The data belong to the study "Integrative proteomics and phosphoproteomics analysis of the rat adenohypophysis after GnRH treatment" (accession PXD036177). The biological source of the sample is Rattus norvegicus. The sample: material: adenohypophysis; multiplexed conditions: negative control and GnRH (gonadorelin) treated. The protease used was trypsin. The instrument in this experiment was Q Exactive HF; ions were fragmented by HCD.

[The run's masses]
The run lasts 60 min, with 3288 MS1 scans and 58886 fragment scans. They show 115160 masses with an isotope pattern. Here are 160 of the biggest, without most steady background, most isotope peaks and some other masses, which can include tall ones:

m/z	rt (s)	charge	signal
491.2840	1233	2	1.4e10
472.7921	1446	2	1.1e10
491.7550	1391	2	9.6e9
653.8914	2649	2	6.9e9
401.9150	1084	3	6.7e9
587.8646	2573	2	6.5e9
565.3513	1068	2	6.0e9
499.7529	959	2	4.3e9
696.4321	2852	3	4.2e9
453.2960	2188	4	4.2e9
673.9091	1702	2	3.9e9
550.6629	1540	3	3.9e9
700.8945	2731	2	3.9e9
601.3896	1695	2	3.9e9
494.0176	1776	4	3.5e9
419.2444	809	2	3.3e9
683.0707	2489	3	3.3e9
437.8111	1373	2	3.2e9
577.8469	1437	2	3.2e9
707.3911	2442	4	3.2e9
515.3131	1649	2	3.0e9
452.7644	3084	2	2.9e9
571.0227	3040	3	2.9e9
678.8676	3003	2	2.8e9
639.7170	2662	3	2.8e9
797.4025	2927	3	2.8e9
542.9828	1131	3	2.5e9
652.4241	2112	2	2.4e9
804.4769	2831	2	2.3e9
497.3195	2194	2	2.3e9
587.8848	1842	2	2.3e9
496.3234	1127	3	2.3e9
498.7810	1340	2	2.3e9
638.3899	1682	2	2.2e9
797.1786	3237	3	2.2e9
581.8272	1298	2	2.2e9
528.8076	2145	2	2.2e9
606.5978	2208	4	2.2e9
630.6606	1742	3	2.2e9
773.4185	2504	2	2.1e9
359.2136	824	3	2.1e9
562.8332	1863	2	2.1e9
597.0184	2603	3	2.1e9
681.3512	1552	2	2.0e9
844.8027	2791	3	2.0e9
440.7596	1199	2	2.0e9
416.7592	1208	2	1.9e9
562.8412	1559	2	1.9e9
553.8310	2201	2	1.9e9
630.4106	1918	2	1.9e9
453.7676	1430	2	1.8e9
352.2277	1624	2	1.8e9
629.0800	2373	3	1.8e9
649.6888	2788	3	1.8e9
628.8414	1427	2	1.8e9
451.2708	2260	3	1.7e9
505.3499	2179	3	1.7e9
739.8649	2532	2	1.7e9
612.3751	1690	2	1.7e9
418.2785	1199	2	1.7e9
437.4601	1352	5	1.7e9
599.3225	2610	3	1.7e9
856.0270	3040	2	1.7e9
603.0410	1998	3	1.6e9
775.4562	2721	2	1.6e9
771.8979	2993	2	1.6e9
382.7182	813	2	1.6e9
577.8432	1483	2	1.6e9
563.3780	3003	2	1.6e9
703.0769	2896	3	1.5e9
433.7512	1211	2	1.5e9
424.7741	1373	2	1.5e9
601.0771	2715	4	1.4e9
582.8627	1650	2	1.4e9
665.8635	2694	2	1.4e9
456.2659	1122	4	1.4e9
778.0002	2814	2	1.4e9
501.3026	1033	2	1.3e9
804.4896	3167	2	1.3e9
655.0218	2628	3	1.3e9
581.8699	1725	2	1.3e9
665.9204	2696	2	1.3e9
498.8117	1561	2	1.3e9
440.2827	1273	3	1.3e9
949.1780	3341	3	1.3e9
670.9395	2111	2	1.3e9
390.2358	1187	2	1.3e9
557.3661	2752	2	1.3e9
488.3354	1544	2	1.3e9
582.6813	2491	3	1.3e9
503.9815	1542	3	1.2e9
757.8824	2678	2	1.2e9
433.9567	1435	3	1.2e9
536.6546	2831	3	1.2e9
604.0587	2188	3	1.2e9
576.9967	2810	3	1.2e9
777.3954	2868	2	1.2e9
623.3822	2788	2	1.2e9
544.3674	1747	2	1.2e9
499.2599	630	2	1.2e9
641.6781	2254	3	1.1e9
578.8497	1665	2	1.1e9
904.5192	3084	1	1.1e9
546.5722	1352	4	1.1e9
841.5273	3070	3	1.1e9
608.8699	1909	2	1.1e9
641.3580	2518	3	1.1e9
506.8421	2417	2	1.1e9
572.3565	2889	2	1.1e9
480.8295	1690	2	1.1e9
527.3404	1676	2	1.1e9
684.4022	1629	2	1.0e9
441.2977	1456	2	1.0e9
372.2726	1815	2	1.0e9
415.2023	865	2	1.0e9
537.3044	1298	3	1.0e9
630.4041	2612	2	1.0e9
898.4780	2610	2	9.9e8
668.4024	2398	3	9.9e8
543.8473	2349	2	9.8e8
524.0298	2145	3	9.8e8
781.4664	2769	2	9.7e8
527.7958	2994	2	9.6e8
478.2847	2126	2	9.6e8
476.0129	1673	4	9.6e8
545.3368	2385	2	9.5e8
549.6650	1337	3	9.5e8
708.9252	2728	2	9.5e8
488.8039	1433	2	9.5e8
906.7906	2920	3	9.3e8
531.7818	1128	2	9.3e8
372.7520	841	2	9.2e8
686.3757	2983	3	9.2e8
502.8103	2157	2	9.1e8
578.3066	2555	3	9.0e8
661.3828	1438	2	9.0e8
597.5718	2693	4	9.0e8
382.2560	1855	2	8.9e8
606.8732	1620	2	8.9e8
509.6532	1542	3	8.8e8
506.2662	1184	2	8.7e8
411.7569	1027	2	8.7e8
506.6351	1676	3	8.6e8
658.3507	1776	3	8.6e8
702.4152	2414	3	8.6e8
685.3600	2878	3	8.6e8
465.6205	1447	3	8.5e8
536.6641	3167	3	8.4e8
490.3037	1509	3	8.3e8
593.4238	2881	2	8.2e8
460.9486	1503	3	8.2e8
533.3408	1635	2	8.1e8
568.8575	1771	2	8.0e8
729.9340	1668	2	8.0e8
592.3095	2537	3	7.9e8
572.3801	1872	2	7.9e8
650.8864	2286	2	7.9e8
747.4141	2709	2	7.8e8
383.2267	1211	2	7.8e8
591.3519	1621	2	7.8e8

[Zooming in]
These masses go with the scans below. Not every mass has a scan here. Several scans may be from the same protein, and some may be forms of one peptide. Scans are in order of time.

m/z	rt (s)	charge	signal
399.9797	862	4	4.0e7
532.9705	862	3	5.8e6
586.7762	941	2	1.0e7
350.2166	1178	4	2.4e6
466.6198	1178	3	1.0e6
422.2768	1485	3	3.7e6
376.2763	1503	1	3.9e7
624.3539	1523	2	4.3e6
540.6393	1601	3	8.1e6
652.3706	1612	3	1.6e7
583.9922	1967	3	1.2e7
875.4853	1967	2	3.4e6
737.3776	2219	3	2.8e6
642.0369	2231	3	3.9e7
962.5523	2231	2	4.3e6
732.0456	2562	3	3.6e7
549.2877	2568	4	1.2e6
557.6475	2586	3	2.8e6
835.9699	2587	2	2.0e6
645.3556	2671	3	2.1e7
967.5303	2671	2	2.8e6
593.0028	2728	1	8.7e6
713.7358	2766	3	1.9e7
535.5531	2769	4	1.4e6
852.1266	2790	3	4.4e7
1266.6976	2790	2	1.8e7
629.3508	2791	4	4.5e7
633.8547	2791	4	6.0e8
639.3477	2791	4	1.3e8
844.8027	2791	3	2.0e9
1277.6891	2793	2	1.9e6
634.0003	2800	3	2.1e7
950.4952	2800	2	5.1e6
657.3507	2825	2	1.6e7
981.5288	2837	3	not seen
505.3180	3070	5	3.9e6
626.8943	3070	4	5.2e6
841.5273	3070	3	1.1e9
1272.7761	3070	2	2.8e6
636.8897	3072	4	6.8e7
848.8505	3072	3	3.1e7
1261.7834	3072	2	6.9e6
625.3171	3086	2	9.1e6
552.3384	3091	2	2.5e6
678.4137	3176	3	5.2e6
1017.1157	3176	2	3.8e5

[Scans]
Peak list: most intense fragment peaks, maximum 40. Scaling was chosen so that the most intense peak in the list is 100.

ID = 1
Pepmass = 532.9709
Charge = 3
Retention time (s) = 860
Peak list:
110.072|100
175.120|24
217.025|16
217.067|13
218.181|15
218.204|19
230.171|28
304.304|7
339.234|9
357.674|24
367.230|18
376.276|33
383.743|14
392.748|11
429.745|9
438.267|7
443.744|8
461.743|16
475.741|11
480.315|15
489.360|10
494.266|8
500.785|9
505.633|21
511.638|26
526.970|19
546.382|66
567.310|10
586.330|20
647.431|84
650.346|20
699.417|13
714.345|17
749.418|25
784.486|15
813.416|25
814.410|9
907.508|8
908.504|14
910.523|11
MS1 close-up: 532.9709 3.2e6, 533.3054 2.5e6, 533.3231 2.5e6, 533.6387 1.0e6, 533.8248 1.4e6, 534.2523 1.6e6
First choice: [TMT6plex]-HAEM[Oxidation]VHTGLK[TMT6plex] - almost certain
Annotation: 376.276 is y1 +K[TMT6plex], 489.360 is y2 +L, 546.382 is y3 +G, 647.431 is y4 +T, 784.486 is y5 +H, 392.748 is y5 2+, 367.230 is b1 +[TMT6plex]-H, 438.267 is b2 +A, 567.310 is b3 +E, 714.345 is b4 +M[Oxidation], 357.674 is b4 2+, 813.416 is b5 +V, 475.741 is b6 2+ +H, 383.743 is y5-H2O 2+, 650.346 is b4-CH4SO, 749.418 is b5-CH4SO, 339.234 is a1, 511.638 is precursor-CH4SO 3+, 526.970 is precursor-H2O 3+, 110.072 is imm. H, 230.171 is cleaved tag

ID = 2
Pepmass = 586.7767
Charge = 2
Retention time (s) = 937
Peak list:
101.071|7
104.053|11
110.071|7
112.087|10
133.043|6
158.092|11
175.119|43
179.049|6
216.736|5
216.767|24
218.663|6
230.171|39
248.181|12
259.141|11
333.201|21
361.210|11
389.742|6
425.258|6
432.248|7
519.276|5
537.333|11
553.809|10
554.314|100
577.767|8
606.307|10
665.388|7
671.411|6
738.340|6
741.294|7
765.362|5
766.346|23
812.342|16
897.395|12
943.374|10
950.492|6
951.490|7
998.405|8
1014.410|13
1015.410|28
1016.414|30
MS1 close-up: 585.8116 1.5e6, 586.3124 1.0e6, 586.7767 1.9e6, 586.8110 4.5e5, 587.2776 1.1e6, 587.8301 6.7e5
First choice: [TMT6plex]-MASSC[Carbamidomethyl]MTR - almost certain
Annotation: 175.119 is y1 +R, 741.294 is y6, 812.342 is y7 +A, 361.210 is b1 +[TMT6plex]-M, 432.248 is b2 +A, 519.276 is b3 +S, 606.307 is b4 +S, 766.346 is b5 +C[Carbamidomethyl], 897.395 is b6 +M, 158.092 is y1-NH3, 259.141 is y2-NH3, 577.767 is precursor-H2O 2+, 104.053 is imm. M, 112.087 is imm. R-NH3, 133.043 is imm. C(cam), 230.171 is cleaved tag

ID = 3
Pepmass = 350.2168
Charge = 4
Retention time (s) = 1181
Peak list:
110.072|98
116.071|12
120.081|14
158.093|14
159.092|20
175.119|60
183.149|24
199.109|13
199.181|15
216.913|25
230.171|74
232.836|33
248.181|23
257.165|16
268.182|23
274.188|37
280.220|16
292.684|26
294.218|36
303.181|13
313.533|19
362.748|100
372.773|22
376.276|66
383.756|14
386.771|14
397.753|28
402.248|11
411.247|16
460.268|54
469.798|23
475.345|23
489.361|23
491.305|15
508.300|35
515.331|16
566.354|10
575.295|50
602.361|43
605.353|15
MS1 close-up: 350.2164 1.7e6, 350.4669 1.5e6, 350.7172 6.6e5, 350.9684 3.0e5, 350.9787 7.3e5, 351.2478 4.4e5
First choice: [TMT6plex]-K[TMT6plex]HVDWVR - almost certain
Annotation: 175.119 is y1 +R, 274.188 is y2 +V, 460.268 is y3 +W, 575.295 is y4 +D, 294.218 is b1 2+ +[TMT6plex]-K[TMT6plex], 362.748 is b2 2+ +H, 469.798 is b4 2+ +VD, 313.533 is b4 3+, 158.093 is y1-NH3, 110.072 is imm. H, 159.092 is imm. W, 230.171 is cleaved tag

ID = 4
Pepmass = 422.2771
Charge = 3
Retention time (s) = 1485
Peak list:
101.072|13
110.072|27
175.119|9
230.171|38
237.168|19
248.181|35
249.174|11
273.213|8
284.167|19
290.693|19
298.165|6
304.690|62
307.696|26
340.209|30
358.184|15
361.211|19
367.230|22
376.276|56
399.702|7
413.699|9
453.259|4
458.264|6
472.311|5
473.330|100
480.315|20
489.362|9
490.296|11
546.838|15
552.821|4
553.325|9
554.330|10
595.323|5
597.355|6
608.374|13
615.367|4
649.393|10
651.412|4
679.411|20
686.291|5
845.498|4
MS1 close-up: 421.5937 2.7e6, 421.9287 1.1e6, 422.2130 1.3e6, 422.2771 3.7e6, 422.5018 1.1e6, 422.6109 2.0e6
First choice: [TMT6plex]-HLQALPK[TMT6plex] - almost certain
Annotation: 376.276 is y1 +K[TMT6plex], 473.330 is y2 +P, 237.168 is y2 2+, 367.230 is b1 +[TMT6plex]-H, 480.315 is b2 +L, 608.374 is b3 +Q, 304.690 is b3 2+, 679.411 is b4 +A, 340.209 is b4 2+, 651.412 is a4, 101.072 is imm. Q, 110.072 is imm. H, 230.171 is cleaved tag

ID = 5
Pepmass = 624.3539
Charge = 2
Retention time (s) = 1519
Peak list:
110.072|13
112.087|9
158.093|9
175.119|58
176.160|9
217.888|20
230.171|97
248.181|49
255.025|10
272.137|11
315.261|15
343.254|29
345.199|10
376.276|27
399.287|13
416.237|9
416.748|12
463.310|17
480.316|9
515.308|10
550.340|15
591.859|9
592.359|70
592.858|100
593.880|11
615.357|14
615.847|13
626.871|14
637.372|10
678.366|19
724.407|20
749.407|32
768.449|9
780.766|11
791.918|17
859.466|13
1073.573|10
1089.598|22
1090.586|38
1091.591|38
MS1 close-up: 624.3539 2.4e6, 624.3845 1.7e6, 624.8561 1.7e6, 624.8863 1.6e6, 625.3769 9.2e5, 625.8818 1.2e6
First choice: [TMT6plex]-GEVYAPINR - almost certain
Annotation: 175.119 is y1 +R, 416.237 is b2 +[TMT6plex]-GE, 515.308 is b3 +V, 678.366 is b4 +Y, 749.407 is b5 +A, 1073.573 is b8 +PIN, 158.093 is y1-NH3, 272.137 is y2-NH3, 615.357 is precursor-H2O 2+, 615.847 is precursor-NH3 2+, 112.087 is imm. R-NH3, 230.171 is cleaved tag

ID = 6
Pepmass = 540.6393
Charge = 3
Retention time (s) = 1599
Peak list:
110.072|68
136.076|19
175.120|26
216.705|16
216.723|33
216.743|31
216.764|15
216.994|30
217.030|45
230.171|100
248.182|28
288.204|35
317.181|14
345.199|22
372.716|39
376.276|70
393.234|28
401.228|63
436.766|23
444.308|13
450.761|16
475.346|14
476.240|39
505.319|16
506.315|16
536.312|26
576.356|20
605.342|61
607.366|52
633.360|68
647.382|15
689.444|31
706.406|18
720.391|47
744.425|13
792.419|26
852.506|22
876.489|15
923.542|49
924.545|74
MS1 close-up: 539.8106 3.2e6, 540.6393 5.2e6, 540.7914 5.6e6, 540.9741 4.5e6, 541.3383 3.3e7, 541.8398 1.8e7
First choice: [TMT6plex]-LTYHGVSPC[Carbamidomethyl]K[TMT6plex] - almost certain
Annotation: 376.276 is y1 +K[TMT6plex], 536.312 is y2 +C[Carbamidomethyl], 633.360 is y3 +P, 317.181 is y3 2+, 720.391 is y4 +S, 876.489 is y6 +GV, 607.366 is b3 +[TMT6plex]-LTY, 744.425 is b4 +H, 372.716 is b4 2+, 401.228 is b5 2+ +G, 450.761 is b6 2+ +V, 110.072 is imm. H, 136.076 is imm. Y, 230.171 is cleaved tag

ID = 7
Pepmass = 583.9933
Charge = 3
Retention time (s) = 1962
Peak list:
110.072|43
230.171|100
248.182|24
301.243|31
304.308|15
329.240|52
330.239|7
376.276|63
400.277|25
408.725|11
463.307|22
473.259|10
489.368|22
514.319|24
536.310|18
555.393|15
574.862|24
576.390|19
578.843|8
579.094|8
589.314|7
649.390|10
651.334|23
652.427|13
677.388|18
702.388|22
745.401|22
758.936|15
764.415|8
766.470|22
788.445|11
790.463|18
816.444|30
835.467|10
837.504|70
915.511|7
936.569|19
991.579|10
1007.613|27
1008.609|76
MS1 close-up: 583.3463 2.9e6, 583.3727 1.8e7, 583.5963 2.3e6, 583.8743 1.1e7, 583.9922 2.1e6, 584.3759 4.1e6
First choice: [TMT6plex]-NSGTVGAVALDC[Carbamidomethyl]K[TMT6plex] - almost certain
Annotation: 376.276 is y1 +K[TMT6plex], 536.310 is y2 +C[Carbamidomethyl], 651.334 is y3 +D, 764.415 is y4 +L, 835.467 is y5 +A, 589.314 is b4, 745.401 is b6 +VG, 816.444 is b7 +A, 915.511 is b8 +V, 788.445 is a7, 230.171 is cleaved tag

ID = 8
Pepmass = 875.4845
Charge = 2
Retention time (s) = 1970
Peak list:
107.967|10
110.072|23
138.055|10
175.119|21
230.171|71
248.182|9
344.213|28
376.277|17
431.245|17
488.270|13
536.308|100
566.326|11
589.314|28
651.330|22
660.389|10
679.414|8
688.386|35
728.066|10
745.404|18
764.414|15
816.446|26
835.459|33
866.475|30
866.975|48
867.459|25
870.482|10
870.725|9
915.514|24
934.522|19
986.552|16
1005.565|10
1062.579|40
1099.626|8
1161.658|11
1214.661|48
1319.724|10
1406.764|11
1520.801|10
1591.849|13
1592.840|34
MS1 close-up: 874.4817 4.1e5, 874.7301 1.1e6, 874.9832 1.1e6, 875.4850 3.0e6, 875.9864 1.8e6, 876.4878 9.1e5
The same neutral mass as scan 7, at another charge and at about the same time. Shared peaks include scan 7's b6, b7, b8, y1, y2, y3, y4 and y5.
First choice: [TMT6plex]-NSGTVGAVALDC[Carbamidomethyl]K[TMT6plex] - almost certain
Annotation: 376.277 is y1 +K[TMT6plex], 536.308 is y2 +C[Carbamidomethyl], 651.330 is y3 +D, 764.414 is y4 +L, 835.459 is y5 +A, 934.522 is y6 +V, 1005.565 is y7 +A, 1062.579 is y8 +G, 1161.658 is y9 +V, 1319.724 is y11 +GT, 1406.764 is y12 +S, 344.213 is b1 +[TMT6plex]-N, 431.245 is b2 +S, 488.270 is b3 +G, 589.314 is b4 +T, 688.386 is b5 +V, 745.404 is b6 +G, 816.446 is b7 +A, 915.514 is b8 +V, 986.552 is b9 +A, 1099.626 is b10 +L, 1214.661 is b11 +D, 660.389 is a5, 866.475 is precursor-H2O 2+, 866.975 is precursor-NH3 2+, 230.171 is cleaved tag

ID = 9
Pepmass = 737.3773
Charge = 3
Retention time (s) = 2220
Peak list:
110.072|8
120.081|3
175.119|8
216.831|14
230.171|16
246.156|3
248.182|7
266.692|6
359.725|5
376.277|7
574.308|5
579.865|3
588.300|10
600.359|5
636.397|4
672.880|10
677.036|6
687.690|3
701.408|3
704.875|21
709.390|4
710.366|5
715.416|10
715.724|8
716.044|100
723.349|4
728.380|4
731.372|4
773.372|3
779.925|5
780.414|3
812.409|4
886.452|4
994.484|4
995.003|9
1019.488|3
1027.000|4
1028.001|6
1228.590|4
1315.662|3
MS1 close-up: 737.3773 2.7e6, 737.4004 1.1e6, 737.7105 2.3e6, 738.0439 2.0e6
First choice: [TMT6plex]-GWDQGLLGM[Oxidation]C[Carbamidomethyl]EGEK[TMT6plex]R - highly likely
Annotation: 175.119 is y1 +R, 266.692 is y2 2+ +K[TMT6plex], 359.725 is y4 2+ +GE, 588.300 is b3 +[TMT6plex]-GWD, 773.372 is b5 +QG, 886.452 is b6 +L, 701.408 is y4-NH3, 710.366 is y10-H2O 2+, 716.044 is precursor-CH4SO 3+, 731.372 is precursor-H2O 3+, 230.171 is cleaved tag

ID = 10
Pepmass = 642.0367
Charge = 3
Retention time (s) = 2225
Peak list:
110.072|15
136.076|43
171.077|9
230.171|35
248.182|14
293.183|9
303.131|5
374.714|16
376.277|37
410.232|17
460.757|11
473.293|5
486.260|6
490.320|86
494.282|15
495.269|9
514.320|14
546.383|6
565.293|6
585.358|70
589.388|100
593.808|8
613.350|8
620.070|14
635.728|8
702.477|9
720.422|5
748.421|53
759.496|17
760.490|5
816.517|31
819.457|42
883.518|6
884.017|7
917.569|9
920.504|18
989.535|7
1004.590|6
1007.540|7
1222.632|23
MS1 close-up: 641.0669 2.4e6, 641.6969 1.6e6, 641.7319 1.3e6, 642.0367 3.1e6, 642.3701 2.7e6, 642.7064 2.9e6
First choice: [TMT6plex]-GNLAYATSTGGIVNK[TMT6plex] - almost certain
Annotation: 376.277 is y1 +K[TMT6plex], 490.320 is y2 +N, 589.388 is y3 +V, 702.477 is y4 +I, 759.496 is y5 +G, 816.517 is y6 +G, 917.569 is y7 +T, 1004.590 is y8 +S, 514.320 is b3 +[TMT6plex]-GNL, 585.358 is b4 +A, 748.421 is b5 +Y, 819.457 is b6 +A, 920.504 is b7 +T, 1007.540 is b8 +S, 1222.632 is b11 +TGG, 473.293 is y2-NH3, 989.535 is b8-H2O, 720.422 is a5, 303.131 is internal STGG, 136.076 is imm. Y, 230.171 is cleaved tag

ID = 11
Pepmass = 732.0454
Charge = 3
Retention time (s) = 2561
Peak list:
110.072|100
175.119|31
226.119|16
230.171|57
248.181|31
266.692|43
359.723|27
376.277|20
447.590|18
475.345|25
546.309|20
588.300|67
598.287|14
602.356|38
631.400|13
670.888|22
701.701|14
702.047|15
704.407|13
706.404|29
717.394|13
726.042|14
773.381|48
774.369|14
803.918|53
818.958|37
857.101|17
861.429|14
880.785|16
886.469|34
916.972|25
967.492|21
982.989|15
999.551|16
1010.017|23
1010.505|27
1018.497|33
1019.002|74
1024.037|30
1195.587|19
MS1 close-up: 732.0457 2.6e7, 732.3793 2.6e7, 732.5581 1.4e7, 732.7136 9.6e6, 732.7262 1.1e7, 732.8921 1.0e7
Compared with scan 9, the neutral mass is about 16.00 Da lighter. Shared peaks include scan 9's b3, b5, b6, y1, y2 2+ and y4 2+.
First choice: [TMT6plex]-GWDQGLLGMC[Carbamidomethyl]EGEK[TMT6plex]R - almost certain
Annotation: 175.119 is y1 +R, 266.692 is y2 2+ +K[TMT6plex], 359.723 is y4 2+ +GE, 1195.587 is y8, 598.287 is y8 2+, 803.918 is y12 2+, 861.429 is y13 2+ +D, 588.300 is b3 +[TMT6plex]-GWD, 773.381 is b5 +QG, 886.469 is b6 +L, 999.551 is b7 +L, 1010.505 is b14 2+, 726.042 is precursor-H2O 3+, 230.171 is cleaved tag

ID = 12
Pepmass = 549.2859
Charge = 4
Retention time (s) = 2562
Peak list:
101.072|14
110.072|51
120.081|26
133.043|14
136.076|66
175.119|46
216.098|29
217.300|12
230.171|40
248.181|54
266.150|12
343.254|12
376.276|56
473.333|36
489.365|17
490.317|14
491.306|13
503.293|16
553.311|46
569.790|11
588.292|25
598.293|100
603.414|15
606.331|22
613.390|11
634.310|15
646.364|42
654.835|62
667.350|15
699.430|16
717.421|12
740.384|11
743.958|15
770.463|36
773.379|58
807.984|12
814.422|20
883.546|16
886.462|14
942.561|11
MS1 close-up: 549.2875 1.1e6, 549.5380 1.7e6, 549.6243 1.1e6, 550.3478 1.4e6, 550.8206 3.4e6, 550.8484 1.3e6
Same neutral mass as scan 11, at another charge and at about the same time. The peaks in common include scan 11's b5, b6, y1 and y8 2+.
First choice: [TMT6plex]-GWDQGLLGMC[Carbamidomethyl]EGEK[TMT6plex]R - highly likely
Annotation: 175.119 is y1 +R, 598.293 is y8 2+, 654.835 is y9 2+ +L, 773.379 is b5, 886.462 is b6 +L, 101.072 is imm. Q, 133.043 is imm. C(cam), 230.171 is cleaved tag

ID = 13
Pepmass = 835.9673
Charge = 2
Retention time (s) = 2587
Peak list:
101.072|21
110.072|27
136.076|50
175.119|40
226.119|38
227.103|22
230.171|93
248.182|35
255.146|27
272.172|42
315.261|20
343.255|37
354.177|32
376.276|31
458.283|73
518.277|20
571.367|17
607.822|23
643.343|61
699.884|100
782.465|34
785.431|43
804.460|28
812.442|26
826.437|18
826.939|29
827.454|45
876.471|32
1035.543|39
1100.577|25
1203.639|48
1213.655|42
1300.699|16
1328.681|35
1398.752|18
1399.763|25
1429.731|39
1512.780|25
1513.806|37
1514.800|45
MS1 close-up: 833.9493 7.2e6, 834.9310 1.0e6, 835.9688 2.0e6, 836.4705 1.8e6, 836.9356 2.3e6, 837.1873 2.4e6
First choice: [TMT6plex]-LDLSENSLQAVPR - almost certain
Annotation: 175.119 is y1 +R, 272.172 is y2 +P, 1100.577 is y10, 1213.655 is y11 +L, 1328.681 is y12 +D, 343.255 is b1 +[TMT6plex]-L, 458.283 is b2 +D, 571.367 is b3 +L, 1300.699 is b10, 1399.763 is b11 +V, 255.146 is y2-NH3, 315.261 is a1, 827.454 is precursor-NH3 2+, 101.072 is imm. Q, 230.171 is cleaved tag

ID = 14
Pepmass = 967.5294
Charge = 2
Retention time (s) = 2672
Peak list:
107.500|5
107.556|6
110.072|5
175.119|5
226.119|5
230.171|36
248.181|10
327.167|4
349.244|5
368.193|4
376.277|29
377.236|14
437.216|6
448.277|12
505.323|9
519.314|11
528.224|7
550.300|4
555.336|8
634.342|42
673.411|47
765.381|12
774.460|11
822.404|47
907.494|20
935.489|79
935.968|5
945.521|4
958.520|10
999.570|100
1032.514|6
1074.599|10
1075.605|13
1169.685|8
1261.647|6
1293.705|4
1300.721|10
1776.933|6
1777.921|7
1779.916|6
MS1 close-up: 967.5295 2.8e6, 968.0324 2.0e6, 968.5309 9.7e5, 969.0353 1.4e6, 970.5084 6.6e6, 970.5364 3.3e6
First choice: [TMT6plex]-FAADMGIPQTPAEK[TMT6plex] - almost certain
Annotation: 376.277 is y1 +K[TMT6plex], 505.323 is y2 +E, 673.411 is y4 +PA, 774.460 is y5 +T, 999.570 is y7 +PQ, 1169.685 is y9 +GI, 1300.721 is y10 +M, 377.236 is b1 +[TMT6plex]-F, 448.277 is b2 +A, 519.314 is b3 +A, 634.342 is b4 +D, 765.381 is b5 +M, 822.404 is b6 +G, 935.489 is b7 +I, 1261.647 is b10 +PQT, 349.244 is a1, 907.494 is a7, 958.520 is precursor-H2O 2+, 226.119 is internal PQ, 327.167 is internal PQT, 230.171 is cleaved tag

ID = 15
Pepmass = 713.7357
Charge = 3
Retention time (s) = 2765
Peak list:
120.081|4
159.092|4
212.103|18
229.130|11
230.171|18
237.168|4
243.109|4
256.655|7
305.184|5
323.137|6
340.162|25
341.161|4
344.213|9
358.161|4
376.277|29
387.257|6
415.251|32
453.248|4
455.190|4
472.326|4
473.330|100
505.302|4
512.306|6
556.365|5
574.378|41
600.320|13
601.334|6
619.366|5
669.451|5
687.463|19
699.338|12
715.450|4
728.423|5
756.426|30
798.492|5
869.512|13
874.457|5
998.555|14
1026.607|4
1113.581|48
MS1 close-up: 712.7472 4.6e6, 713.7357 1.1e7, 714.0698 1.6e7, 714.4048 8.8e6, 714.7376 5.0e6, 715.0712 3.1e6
First choice: [TMT6plex]-NAPPFLEDPNQLTPK[TMT6plex] - almost certain
Annotation: 376.277 is y1 +K[TMT6plex], 473.330 is y2 +P, 237.168 is y2 2+, 574.378 is y3 +T, 687.463 is y4 +L, 1026.607 is y7 +PNQ, 344.213 is b1 +[TMT6plex]-N, 415.251 is b2 +A, 512.306 is b3 +P, 756.426 is b5 +PF, 869.512 is b6 +L, 998.555 is b7 +E, 1113.581 is b8 +D, 556.365 is y3-H2O, 669.451 is y4-H2O, 798.492 is y5-NH3, 505.302 is y7-NH3 2+, 387.257 is a2, 212.103 is internal PN, 243.109 is internal NQ, 340.162 is internal PNQ, 358.161 is internal LED, 453.248 is internal PNQL, 455.190 is internal DPNQ, 699.338 is internal PPFLED, 120.081 is imm. F, 230.171 is cleaved tag

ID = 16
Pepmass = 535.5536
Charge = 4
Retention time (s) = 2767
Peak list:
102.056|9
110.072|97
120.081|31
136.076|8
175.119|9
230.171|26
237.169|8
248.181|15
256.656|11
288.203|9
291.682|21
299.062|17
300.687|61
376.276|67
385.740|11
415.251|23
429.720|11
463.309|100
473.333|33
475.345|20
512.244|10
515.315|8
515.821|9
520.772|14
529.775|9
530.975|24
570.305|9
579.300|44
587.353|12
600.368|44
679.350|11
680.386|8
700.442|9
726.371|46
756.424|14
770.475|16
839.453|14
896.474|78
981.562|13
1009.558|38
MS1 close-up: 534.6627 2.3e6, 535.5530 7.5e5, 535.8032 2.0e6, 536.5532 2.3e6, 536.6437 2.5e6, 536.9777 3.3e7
The same neutral mass as scan 15, at another charge and at about the same time. Shared peaks include scan 15's b2, b5, y1, y2 and y2 2+.
First choice: [TMT6plex]-NAPPFLEDPNQLTPK[TMT6plex] - highly likely
Annotation: 376.276 is y1 +K[TMT6plex], 473.333 is y2 +P, 237.169 is y2 2+, 415.251 is b2 +[TMT6plex]-NA, 756.424 is b5 +PPF, 102.056 is imm. E, 120.081 is imm. F, 230.171 is cleaved tag

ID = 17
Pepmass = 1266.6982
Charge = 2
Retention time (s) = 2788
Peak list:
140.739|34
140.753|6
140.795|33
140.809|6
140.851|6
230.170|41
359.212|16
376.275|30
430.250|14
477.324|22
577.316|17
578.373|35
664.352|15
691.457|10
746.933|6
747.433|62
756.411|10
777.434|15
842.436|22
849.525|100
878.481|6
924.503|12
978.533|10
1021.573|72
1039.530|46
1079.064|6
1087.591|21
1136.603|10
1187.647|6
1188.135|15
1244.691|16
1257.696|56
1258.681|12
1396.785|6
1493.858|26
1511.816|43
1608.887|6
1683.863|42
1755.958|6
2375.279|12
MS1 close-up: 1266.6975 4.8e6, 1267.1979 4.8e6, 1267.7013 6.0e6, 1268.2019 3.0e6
First choice: [TMT6plex]-EAFSLFDK[TMT6plex]DGDGTITTK[TMT6plex] - almost certain
Annotation: 376.275 is y1 +K[TMT6plex], 477.324 is y2 +T, 578.373 is y3 +T, 691.457 is y4 +I, 849.525 is y6 +GT, 1021.573 is y8 +GD, 1136.603 is y9 +D, 1493.858 is y10 +K[TMT6plex], 747.433 is y10 2+, 1608.887 is y11 +D, 1755.958 is y12 +F, 878.481 is y12 2+, 978.533 is y14 2+ +SL, 1087.591 is y16 2+ +AF, 359.212 is b1 +[TMT6plex]-E, 430.250 is b2 +A, 577.316 is b3 +F, 664.352 is b4 +S, 777.434 is b5 +L, 924.503 is b6 +F, 1039.530 is b7 +D, 1396.785 is b8 +K[TMT6plex], 1511.816 is b9 +D, 756.411 is b9 2+, 1683.863 is b11 +GD, 842.436 is b11 2+, 1079.064 is b16 2+, 1257.696 is precursor-H2O 2+, 230.170 is cleaved tag

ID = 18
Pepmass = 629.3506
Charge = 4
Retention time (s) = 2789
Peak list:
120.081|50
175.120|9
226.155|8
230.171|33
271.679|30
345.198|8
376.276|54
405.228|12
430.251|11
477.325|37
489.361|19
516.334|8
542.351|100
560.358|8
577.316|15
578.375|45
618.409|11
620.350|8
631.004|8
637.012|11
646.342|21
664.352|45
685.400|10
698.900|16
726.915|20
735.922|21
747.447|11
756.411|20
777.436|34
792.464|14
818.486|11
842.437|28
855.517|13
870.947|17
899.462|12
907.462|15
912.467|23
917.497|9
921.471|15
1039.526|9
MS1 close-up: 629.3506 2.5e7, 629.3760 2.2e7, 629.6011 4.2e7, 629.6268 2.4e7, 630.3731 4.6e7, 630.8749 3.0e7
Relative to scan 17, the neutral mass is about 18.01 Da lighter. Recurring here: that scan's b4, b5, b7, b9 2+, b11 2+, y1, y2 and y3.
First choice: [TMT6plex]-EAFSLFDK[TMT6plex]DGDGT[Dehydrated]ITTK[TMT6plex] - more likely than not / [TMT6plex]-EAFSLFDK[TMT6plex]DGDGTIT[Dehydrated]TK[TMT6plex] - less likely
Annotation (best match): 376.276 is y1 +K[TMT6plex], 477.325 is y2 +T, 578.375 is y3 +T, 430.251 is b2 +[TMT6plex]-EA, 577.316 is b3 +F, 664.352 is b4 +S, 777.436 is b5 +L, 1039.526 is b7 +FD, 698.900 is b8 2+ +K[TMT6plex], 756.411 is b9 2+ +D, 842.437 is b11 2+ +GD, 870.947 is b12 2+ +G, 912.467 is b13 2+ +T[Dehydrated], 560.358 is y3-H2O, 917.497 is y13-NH3 2+, 646.342 is b4-H2O, 120.081 is imm. F, 230.171 is cleaved tag

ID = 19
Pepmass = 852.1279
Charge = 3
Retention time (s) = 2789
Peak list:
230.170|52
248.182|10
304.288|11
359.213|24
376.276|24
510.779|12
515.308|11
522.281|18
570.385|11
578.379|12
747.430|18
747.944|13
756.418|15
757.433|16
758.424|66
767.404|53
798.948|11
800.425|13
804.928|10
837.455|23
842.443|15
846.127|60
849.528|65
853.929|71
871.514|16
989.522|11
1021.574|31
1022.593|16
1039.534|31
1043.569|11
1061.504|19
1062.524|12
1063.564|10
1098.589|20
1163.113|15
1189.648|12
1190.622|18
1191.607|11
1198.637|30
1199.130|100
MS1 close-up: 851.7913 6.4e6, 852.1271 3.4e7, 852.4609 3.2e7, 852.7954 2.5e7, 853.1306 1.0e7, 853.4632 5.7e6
First choice: [TMT6plex]-EAFSLFDK[TMT6plex]DGDGTITTK[TMT6plex] plus a sodium ion in place of a proton (+21.982 Da), site not determined - about even
Annotation: 376.276 is y1 +K[TMT6plex], 578.379 is y3 +TT, 849.528 is y6 +GTI, 1043.569 is y8 +GD[Cation:Na], 522.281 is y8 2+, 758.424 is y10 2+ +K[TMT6plex]D, 989.522 is y14 2+, 1098.589 is y16 2+ +AF, 359.213 is b1 +[TMT6plex]-E, 1039.534 is b7, 756.418 is b9 2+ +K[TMT6plex]D, 846.127 is precursor-H2O 3+, 230.170 is cleaved tag

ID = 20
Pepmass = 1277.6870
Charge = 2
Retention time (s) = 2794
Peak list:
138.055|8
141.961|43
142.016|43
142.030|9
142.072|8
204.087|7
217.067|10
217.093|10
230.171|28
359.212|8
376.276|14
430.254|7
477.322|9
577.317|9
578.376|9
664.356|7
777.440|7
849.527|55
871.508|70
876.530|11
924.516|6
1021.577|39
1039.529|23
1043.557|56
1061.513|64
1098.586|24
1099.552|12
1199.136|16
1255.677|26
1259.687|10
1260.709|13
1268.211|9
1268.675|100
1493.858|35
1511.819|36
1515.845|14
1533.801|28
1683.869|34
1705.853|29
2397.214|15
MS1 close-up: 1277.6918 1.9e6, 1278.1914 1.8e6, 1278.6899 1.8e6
Against scan 17, this peptide measures about 21.98 Da heavier. Shared peaks include scan 17's b5, b6, b7, b9, y1, y2, y3 and y6. Shifted by that mass, divided by the ion's charge: that scan's b11 to 1705.853, y8 to 1043.557, y10 to 1515.845, y16 2+ to 1098.586.
First choice: [TMT6plex]-EAFSLFDK[TMT6plex]DGDGTITTK[TMT6plex] and a sodium ion in place of a proton (+21.982 Da), position not fixed by the fragments - highly likely
Annotation: 376.276 is y1 +K[TMT6plex], 477.322 is y2 +T, 578.376 is y3 +T, 849.527 is y6 +GTI, 1043.557 is y8 +GD[Cation:Na], 1515.845 is y10 +K[TMT6plex]D, 1098.586 is y16 2+, 359.212 is b1 +[TMT6plex]-E, 430.254 is b2 +A, 577.317 is b3 +F, 664.356 is b4 +S, 777.440 is b5 +L, 924.516 is b6 +F, 1039.529 is b7 +D, 1511.819 is b9 +K[TMT6plex]D, 1705.853 is b11 +GD[Cation:Na], 1268.675 is precursor-H2O 2+, 230.171 is cleaved tag

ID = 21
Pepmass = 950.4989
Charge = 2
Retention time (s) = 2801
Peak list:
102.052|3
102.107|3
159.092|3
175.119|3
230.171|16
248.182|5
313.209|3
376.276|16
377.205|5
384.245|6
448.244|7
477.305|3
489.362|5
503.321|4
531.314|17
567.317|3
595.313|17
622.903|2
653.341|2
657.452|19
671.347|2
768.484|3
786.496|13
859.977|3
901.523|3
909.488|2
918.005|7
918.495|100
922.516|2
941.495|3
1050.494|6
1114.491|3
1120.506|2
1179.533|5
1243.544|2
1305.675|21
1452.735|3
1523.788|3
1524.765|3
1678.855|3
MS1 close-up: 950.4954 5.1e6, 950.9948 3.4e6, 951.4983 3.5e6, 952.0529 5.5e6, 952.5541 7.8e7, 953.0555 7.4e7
First choice: [TMT6plex]-M[Oxidation]AFPC[Carbamidomethyl]FDEPALK[TMT6plex] - highly likely
Annotation: 376.276 is y1 +K[TMT6plex], 489.362 is y2 +L, 657.452 is y4 +PA, 786.496 is y5 +E, 901.523 is y6 +D, 1305.675 is y9 +PC[Carbamidomethyl]F, 653.341 is y9 2+, 1452.735 is y10 +F, 1523.788 is y11 +A, 377.205 is b1 +[TMT6plex]-M[Oxidation], 448.244 is b2 +A, 595.313 is b3 +F, 1114.491 is b7, 1243.544 is b8 +E, 768.484 is y5-H2O, 384.245 is b2-CH4SO, 531.314 is b3-CH4SO, 1050.494 is b7-CH4SO, 1179.533 is b8-CH4SO, 567.317 is a3, 918.495 is precursor-CH4SO 2+, 941.495 is precursor-H2O 2+, 230.171 is cleaved tag

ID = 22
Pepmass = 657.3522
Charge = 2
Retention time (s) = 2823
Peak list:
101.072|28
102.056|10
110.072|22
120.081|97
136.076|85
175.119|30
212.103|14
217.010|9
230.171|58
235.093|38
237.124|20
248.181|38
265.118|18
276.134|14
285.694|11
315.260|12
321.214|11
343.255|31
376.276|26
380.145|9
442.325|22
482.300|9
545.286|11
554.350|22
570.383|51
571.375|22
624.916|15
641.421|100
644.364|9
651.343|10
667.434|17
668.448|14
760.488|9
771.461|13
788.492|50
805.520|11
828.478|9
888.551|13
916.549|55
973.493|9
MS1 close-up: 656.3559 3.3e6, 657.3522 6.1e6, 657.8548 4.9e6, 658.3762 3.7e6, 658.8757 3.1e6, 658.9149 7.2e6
First choice: [TMT6plex]-LVQAFQYTD - almost certain
Annotation: 235.093 is y2 +TD, 343.255 is b1 +[TMT6plex]-L, 442.325 is b2 +V, 570.383 is b3 +Q, 641.421 is b4 +A, 788.492 is b5 +F, 916.549 is b6 +Q, 380.145 is y3-H2O, 771.461 is b5-NH3, 315.260 is a1, 888.551 is a6, 237.124 is internal YT-CO, 265.118 is internal YT, 276.134 is internal FQ, 101.072 is imm. Q, 120.081 is imm. F, 136.076 is imm. Y, 230.171 is cleaved tag

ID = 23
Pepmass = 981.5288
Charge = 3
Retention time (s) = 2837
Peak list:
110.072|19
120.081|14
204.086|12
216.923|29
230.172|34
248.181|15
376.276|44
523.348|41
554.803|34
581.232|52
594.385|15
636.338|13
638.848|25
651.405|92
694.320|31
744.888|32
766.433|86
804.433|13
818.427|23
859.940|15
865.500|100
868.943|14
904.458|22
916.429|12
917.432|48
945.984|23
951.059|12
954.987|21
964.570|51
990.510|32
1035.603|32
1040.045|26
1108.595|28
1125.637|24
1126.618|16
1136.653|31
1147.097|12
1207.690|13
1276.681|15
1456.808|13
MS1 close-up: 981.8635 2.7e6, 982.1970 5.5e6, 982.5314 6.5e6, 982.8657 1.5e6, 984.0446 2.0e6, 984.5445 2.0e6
First choice: [Acetyl]-ASGNAHIGK[TMT6plex]PAPDFTATAVVDGAFK[TMT6plex] - highly likely
Annotation: 376.276 is y1 +K[TMT6plex], 523.348 is y2 +F, 594.385 is y3 +A, 651.405 is y4 +G, 766.433 is y5 +D, 865.500 is y6 +V, 964.570 is y7 +V, 1035.603 is y8 +A, 1136.653 is y9 +T, 1207.690 is y10 +A, 1125.637 is y18 2+, 859.940 is b15-NH3 2+, 945.984 is b17-NH3 2+, 110.072 is imm. H, 120.081 is imm. F, 230.172 is cleaved tag

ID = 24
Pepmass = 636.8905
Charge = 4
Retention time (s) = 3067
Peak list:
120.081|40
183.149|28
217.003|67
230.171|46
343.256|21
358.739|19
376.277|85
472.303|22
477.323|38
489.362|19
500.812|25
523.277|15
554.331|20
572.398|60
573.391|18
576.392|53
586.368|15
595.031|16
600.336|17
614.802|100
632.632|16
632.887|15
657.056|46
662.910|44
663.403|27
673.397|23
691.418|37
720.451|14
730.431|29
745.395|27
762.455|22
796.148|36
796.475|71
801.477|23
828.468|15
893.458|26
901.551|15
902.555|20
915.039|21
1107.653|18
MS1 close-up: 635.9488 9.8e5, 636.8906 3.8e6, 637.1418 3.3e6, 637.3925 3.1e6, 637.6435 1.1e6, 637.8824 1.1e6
First choice: unidentified

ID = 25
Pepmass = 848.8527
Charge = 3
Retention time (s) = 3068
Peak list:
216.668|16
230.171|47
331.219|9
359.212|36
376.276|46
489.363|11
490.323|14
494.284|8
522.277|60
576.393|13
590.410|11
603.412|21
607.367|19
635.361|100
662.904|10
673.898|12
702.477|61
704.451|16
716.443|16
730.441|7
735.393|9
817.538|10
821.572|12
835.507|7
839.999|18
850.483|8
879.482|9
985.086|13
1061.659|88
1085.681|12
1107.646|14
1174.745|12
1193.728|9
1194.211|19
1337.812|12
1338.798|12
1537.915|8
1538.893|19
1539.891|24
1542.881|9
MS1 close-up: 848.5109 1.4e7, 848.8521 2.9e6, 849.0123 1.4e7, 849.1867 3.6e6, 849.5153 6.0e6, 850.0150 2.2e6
First choice: [TMT6plex]-K[TMT6plex]EGGLGPLNIPLLADVTK[TMT6plex] and a sodium ion in place of a proton (+21.982 Da), position not fixed by the fragments - about even
Annotation: 376.276 is y1 +K[TMT6plex], 576.393 is y3 +VT, 1085.681 is y8, 673.898 is b9 2+, 730.441 is b10 2+ +I, 835.507 is b12 2+ +PL, 985.086 is b15 2+ +LAD, 704.451 is y11-H2O 2+, 1539.891 is b11-NH3, 230.171 is cleaved tag

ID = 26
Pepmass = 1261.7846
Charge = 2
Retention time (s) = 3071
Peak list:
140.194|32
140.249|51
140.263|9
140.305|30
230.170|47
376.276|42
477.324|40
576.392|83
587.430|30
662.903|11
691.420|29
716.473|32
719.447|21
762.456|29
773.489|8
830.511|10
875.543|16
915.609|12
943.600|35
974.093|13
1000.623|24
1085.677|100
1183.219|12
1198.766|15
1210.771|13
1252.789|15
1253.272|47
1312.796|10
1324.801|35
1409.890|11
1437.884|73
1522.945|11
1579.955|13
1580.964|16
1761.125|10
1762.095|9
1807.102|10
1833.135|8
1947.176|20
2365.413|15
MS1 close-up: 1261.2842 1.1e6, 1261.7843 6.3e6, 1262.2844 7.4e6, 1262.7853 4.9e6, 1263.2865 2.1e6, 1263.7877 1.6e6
First choice: [TMT6plex]-K[TMT6plex]EGGLGPLNIPLLADVTK[TMT6plex] - almost certain
Annotation: 376.276 is y1 +K[TMT6plex], 477.324 is y2 +T, 576.392 is y3 +V, 691.420 is y4 +D, 762.456 is y5 +A, 875.543 is y6 +L, 1085.677 is y8 +PL, 1198.766 is y9 +I, 1312.796 is y10 +N, 1522.945 is y12 +PL, 1579.955 is y13 +G, 1807.102 is y16 +GGL, 587.430 is b1 +[TMT6plex]-K[TMT6plex], 716.473 is b2 +E, 773.489 is b3 +G, 830.511 is b4 +G, 943.600 is b5 +L, 1000.623 is b6 +G, 1210.771 is b8 +PL, 1324.801 is b9 +N, 662.903 is b9 2+, 1437.884 is b10 +I, 719.447 is b10 2+, 1761.125 is b13 +PLL, 1947.176 is b15 +AD, 974.093 is b15 2+, 915.609 is a5, 1409.890 is a10, 1252.789 is precursor-H2O 2+, 1253.272 is precursor-NH3 2+, 230.170 is cleaved tag, 1580.964 is y13 isotope

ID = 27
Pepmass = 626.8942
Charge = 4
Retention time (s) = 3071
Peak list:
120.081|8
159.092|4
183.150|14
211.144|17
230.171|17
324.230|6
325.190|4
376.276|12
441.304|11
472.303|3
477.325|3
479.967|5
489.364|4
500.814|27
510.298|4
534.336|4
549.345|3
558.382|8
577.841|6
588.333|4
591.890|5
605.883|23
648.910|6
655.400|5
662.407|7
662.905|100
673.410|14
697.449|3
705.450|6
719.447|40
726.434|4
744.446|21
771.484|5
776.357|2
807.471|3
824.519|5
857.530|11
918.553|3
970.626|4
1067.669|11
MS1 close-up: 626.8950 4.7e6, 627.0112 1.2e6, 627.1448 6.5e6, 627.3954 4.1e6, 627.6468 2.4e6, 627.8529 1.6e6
Relative to scan 26, the neutral mass is about 18.01 Da lighter. Recurring here: that scan's b9 2+, b10 2+ and y1. Shifted by that mass: scan 26's y3 to 558.382, y4 to 673.410, y5 to 744.446, y6 to 857.530, y8 to 1067.669.
First choice: [TMT6plex]-K[TMT6plex]EGGLGPLNIPLLADVT[Dehydrated]K[TMT6plex] - more likely than not / [TMT6plex]-K[TMT6plex]EGGLGPLNIPLLAD[Dehydrated]VTK[TMT6plex] - less likely
Annotation (best match): 376.276 is y1 +K[TMT6plex], 558.382 is y3 +VT[Dehydrated], 673.410 is y4 +D, 744.446 is y5 +A, 857.530 is y6 +L, 970.626 is y7 +L, 1067.669 is y8 +P, 534.336 is y8 2+, 472.303 is b5 2+, 500.814 is b6 2+ +G, 549.345 is b7 2+ +P, 605.883 is b8 2+ +L, 662.905 is b9 2+ +N, 719.447 is b10 2+ +I, 824.519 is b12 2+ +PL, 441.304 is y2-H2O, 655.400 is y4-H2O, 726.434 is y5-H2O, 183.150 is internal PL-CO, 211.144 is internal PL, 324.230 is internal IPL, 325.190 is internal PLN, 230.171 is cleaved tag

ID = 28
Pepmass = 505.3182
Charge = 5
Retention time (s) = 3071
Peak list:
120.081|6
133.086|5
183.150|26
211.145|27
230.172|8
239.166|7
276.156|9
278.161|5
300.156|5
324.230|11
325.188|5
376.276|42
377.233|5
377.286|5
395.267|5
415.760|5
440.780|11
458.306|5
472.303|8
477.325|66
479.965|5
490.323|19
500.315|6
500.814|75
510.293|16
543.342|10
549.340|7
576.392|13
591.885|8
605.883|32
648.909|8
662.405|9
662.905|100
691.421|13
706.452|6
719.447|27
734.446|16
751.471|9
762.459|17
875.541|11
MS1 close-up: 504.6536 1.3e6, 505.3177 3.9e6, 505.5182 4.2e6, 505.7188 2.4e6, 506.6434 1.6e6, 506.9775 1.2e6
Same neutral mass as scan 26, in a different charge state and at about the same time. Recurring here: that scan's b9 2+, b10 2+, y1, y2, y3, y4, y5 and y6.
First choice: [TMT6plex]-K[TMT6plex]EGGLGPLNIPLLADVTK[TMT6plex] - almost certain
Annotation: 376.276 is y1 +K[TMT6plex], 477.325 is y2 +T, 239.166 is y2 2+, 576.392 is y3 +V, 691.421 is y4 +D, 762.459 is y5 +A, 875.541 is y6 +L, 543.342 is y8 2+ +PL, 415.760 is b4 2+, 472.303 is b5 2+ +L, 500.814 is b6 2+ +G, 549.340 is b7 2+ +P, 605.883 is b8 2+ +L, 662.905 is b9 2+ +N, 719.447 is b10 2+ +I, 183.150 is internal PL-CO, 211.145 is internal PL, 300.156 is internal LAD, 324.230 is internal IPL, 325.188 is internal PLN, 395.267 is internal PLLA, 510.293 is internal PLLAD, 230.172 is cleaved tag

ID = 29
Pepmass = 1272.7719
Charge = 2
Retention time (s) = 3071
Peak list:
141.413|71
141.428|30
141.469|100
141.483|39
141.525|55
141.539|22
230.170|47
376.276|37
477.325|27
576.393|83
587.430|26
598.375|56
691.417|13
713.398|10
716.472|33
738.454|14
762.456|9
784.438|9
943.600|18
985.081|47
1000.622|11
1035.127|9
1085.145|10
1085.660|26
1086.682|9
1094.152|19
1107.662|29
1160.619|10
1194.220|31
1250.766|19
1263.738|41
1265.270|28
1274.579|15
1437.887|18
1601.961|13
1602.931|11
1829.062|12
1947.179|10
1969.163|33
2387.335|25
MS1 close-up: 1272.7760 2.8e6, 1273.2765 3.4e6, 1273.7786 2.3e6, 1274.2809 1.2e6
Compared with scan 26, this peptide measures about 21.97 Da heavier. Shared peaks include scan 26's b1, b2, b5, b6, b10, y1, y2 and y3. Moved by the same mass, divided by the ion's charge: scan 26's b15 to 1969.163, b15 2+ to 985.081, y4 to 713.398, y5 to 784.438, y8 to 1107.662.
First choice: [TMT6plex]-K[TMT6plex]EGGLGPLNIPLLADVTK[TMT6plex] with a sodium ion in place of a proton (+21.982 Da); the site is not settled - highly likely
Annotation: 376.276 is y1 +K[TMT6plex], 477.325 is y2 +T, 576.393 is y3 +V, 713.398 is y4 +D[Cation:Na], 784.438 is y5 +A, 1107.662 is y8 +PLL, 1601.961 is y13, 1829.062 is y16 +GGL, 587.430 is b1 +[TMT6plex]-K[TMT6plex], 716.472 is b2 +E, 943.600 is b5 +GGL, 1000.622 is b6 +G, 1437.887 is b10, 1969.163 is b15, 985.081 is b15 2+, 1085.145 is b17 2+ +VT, 230.170 is cleaved tag

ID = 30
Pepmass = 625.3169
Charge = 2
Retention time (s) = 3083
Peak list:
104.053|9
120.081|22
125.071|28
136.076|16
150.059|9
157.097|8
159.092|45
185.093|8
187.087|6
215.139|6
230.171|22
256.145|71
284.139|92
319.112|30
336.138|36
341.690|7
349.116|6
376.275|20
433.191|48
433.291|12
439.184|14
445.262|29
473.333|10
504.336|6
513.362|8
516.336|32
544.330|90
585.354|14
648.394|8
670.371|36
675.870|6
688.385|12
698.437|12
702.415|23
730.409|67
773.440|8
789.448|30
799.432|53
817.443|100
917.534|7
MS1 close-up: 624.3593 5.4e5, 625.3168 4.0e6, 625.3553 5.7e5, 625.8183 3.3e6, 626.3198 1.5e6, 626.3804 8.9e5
First choice: [TMT6plex]-GTGVWSPWM - almost certain
Annotation: 150.059 is y1 +M, 336.138 is y2 +W, 433.191 is y3 +P, 445.262 is b3 +[TMT6plex]-GTG, 544.330 is b4 +V, 730.409 is b5 +W, 817.443 is b6 +S, 799.432 is b6-H2O, 516.336 is a4, 702.415 is a5, 789.448 is a6, 157.097 is internal GV, 185.093 is internal SP, 256.145 is internal PW-CO, 284.139 is internal PW, 104.053 is imm. M, 159.092 is imm. W, 230.171 is cleaved tag

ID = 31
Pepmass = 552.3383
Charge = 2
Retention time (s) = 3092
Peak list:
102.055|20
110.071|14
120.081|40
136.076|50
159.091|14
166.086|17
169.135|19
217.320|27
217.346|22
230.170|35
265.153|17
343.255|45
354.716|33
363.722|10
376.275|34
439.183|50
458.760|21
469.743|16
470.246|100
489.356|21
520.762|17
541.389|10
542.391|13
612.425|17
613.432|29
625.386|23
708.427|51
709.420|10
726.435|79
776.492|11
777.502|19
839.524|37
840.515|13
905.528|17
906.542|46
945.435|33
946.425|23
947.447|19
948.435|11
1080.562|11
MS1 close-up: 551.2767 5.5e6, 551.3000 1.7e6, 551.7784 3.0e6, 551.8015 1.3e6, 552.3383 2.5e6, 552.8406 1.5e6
First choice: [TMT6plex]-IPGGATLVF - almost certain
Annotation: 166.086 is y1 +F, 265.153 is y2 +V, 343.255 is b1 +[TMT6plex]-I, 625.386 is b5, 726.435 is b6 +T, 839.524 is b7 +L, 708.427 is b6-H2O, 120.081 is imm. F, 230.170 is cleaved tag

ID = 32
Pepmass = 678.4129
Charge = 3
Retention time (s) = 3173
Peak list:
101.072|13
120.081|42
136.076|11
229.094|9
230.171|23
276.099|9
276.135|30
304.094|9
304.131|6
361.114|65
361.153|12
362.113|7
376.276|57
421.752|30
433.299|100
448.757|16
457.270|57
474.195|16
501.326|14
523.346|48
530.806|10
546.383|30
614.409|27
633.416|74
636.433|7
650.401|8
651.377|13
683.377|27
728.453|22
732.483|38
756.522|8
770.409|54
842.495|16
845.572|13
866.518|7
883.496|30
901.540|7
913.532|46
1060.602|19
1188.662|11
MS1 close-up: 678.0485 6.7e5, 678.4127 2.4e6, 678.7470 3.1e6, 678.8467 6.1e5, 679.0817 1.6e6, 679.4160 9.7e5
First choice: [TMT6plex]-ASLINNAFQLVSIGK[TMT6plex] - almost certain
Annotation: 376.276 is y1 +K[TMT6plex], 433.299 is y2 +G, 546.383 is y3 +I, 633.416 is y4 +S, 732.483 is y5 +V, 845.572 is y6 +L, 501.326 is b3 +[TMT6plex]-ASL, 614.409 is b4 +I, 728.453 is b5 +N, 842.495 is b6 +N, 913.532 is b7 +A, 1060.602 is b8 +F, 1188.662 is b9 +Q, 229.094 is internal NN, 276.135 is internal FQ, 101.072 is imm. Q, 120.081 is imm. F, 230.171 is cleaved tag

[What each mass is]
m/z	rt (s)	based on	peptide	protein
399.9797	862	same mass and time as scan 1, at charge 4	[TMT6plex]-HAEM[Oxidation]VHTGLK[TMT6plex]	Cap1
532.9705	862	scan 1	[TMT6plex]-HAEM[Oxidation]VHTGLK[TMT6plex]	Cap1
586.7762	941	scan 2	[TMT6plex]-MASSC[Carbamidomethyl]MTR	Ndrg2
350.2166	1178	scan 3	[TMT6plex]-K[TMT6plex]HVDWVR	Cap1
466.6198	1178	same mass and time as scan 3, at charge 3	[TMT6plex]-K[TMT6plex]HVDWVR	Cap1
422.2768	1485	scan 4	[TMT6plex]-HLQALPK[TMT6plex]	Slit1
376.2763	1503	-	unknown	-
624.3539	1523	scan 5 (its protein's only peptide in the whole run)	[TMT6plex]-GEVYAPINR	Idua (rests on one peptide)
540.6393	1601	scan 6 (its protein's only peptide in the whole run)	[TMT6plex]-LTYHGVSPC[Carbamidomethyl]K[TMT6plex]	Rnf14 (rests on one peptide)
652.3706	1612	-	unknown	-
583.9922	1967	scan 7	[TMT6plex]-NSGTVGAVALDC[Carbamidomethyl]K[TMT6plex]	Asrgl1
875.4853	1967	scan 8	[TMT6plex]-NSGTVGAVALDC[Carbamidomethyl]K[TMT6plex]	Asrgl1
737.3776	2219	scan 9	[TMT6plex]-GWDQGLLGM[Oxidation]C[Carbamidomethyl]EGEK[TMT6plex]R	Fkbp2
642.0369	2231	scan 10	[TMT6plex]-GNLAYATSTGGIVNK[TMT6plex]	Asrgl1
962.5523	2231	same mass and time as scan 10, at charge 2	[TMT6plex]-GNLAYATSTGGIVNK[TMT6plex]	Asrgl1
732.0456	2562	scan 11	[TMT6plex]-GWDQGLLGMC[Carbamidomethyl]EGEK[TMT6plex]R	Fkbp2
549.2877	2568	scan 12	[TMT6plex]-GWDQGLLGMC[Carbamidomethyl]EGEK[TMT6plex]R	Fkbp2
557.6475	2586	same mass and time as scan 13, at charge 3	[TMT6plex]-LDLSENSLQAVPR	Slit1
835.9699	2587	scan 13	[TMT6plex]-LDLSENSLQAVPR	Slit1
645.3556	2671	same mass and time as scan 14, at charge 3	[TMT6plex]-FAADMGIPQTPAEK[TMT6plex]	Asrgl1
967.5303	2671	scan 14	[TMT6plex]-FAADMGIPQTPAEK[TMT6plex]	Asrgl1
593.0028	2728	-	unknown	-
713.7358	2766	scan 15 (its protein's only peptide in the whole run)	[TMT6plex]-NAPPFLEDPNQLTPK[TMT6plex]	Timm17b (rests on one peptide)
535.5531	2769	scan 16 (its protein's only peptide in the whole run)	[TMT6plex]-NAPPFLEDPNQLTPK[TMT6plex]	Timm17b (rests on one peptide)
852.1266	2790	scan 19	[TMT6plex]-EAFSLFDK[TMT6plex]DGDGTITTK[TMT6plex] plus a sodium ion in place of a proton (+21.982 Da), site not determined (only a guess)	Calm1, if the peptide is right
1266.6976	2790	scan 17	[TMT6plex]-EAFSLFDK[TMT6plex]DGDGTITTK[TMT6plex]	Calm1
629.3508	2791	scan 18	[TMT6plex]-EAFSLFDK[TMT6plex]DGDGT[Dehydrated]ITTK[TMT6plex] (site uncertain)	Calm1
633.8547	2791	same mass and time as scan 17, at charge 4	[TMT6plex]-EAFSLFDK[TMT6plex]DGDGTITTK[TMT6plex]	Calm1
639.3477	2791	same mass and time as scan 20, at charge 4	[TMT6plex]-EAFSLFDK[TMT6plex]DGDGTITTK[TMT6plex] with a sodium ion in place of a proton (+21.982 Da) (unlocalised)	Calm1
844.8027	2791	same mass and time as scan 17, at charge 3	[TMT6plex]-EAFSLFDK[TMT6plex]DGDGTITTK[TMT6plex]	Calm1
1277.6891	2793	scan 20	[TMT6plex]-EAFSLFDK[TMT6plex]DGDGTITTK[TMT6plex] with a sodium ion in place of a proton (+21.982 Da) (unlocalised)	Calm1
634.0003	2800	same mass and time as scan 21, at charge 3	[TMT6plex]-M[Oxidation]AFPC[Carbamidomethyl]FDEPALK[TMT6plex]	Erap1
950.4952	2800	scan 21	[TMT6plex]-M[Oxidation]AFPC[Carbamidomethyl]FDEPALK[TMT6plex]	Erap1
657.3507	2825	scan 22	[TMT6plex]-LVQAFQYTD	Prdx2 (or a close relative)
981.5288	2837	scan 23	[Acetyl]-ASGNAHIGK[TMT6plex]PAPDFTATAVVDGAFK[TMT6plex]	a variant or close relative of Prdx2
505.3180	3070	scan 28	[TMT6plex]-K[TMT6plex]EGGLGPLNIPLLADVTK[TMT6plex]	Prdx2
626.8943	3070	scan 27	[TMT6plex]-K[TMT6plex]EGGLGPLNIPLLADVT[Dehydrated]K[TMT6plex] (uncertain)	Prdx2, if the peptide is right
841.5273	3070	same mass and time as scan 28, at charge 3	[TMT6plex]-K[TMT6plex]EGGLGPLNIPLLADVTK[TMT6plex]	Prdx2
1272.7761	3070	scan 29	[TMT6plex]-K[TMT6plex]EGGLGPLNIPLLADVTK[TMT6plex] with a sodium ion in place of a proton (+21.982 Da); the site is not settled	Prdx2
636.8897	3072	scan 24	unknown	-
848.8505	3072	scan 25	[TMT6plex]-K[TMT6plex]EGGLGPLNIPLLADVTK[TMT6plex] + a sodium ion in place of a proton (+21.982 Da) (site open) (only a guess)	Prdx2, if the peptide is right
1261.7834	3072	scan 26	[TMT6plex]-K[TMT6plex]EGGLGPLNIPLLADVTK[TMT6plex]	Prdx2
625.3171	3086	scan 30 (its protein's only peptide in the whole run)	[TMT6plex]-GTGVWSPWM	Arsb (rests on one peptide)
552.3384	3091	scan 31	[TMT6plex]-IPGGATLVF	Fkbp2
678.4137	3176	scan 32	[TMT6plex]-ASLINNAFQLVSIGK[TMT6plex]	Erap1
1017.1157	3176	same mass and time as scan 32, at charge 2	[TMT6plex]-ASLINNAFQLVSIGK[TMT6plex]	Erap1

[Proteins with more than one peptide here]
- Scans 1 and 3: 2 peptides of Adenylyl cyclase-associated protein 1 (Cap1, Q08163). These scans cover residues 71-80 and 177-183 of its 474 residues.
- Scans 4 and 13: 2 peptides of Slit homolog 1 protein (Slit1, O88279). These scans cover residues 138-150 and 751-757 of its 1531 residues.
- Scans 7, 8, 10 and 14: 3 peptides of Isoaspartyl peptidase/L-asparaginase (Asrgl1, Q8VI04). These scans cover residues 148-161 and 188-215 of its 333 residues.
- Scans 9, 11, 12 and 31: 2 peptides of peptidylprolyl isomerase (Fkbp2, D3ZZR9). These scans cover residues 148-162 and 181-189 of its 202 residues.
- Scans 21 and 32: 2 peptides of Endoplasmic reticulum aminopeptidase 1 (Erap1, Q9JJ22). These scans cover residues 178-189 and 626-640 of its 930 residues.
- Scans 22, 23, 26, 28 and 29: 3 peptides of Peroxiredoxin-2 (Prdx2, P35704) or of its close relatives. Scans 25 and 27 may belong here too.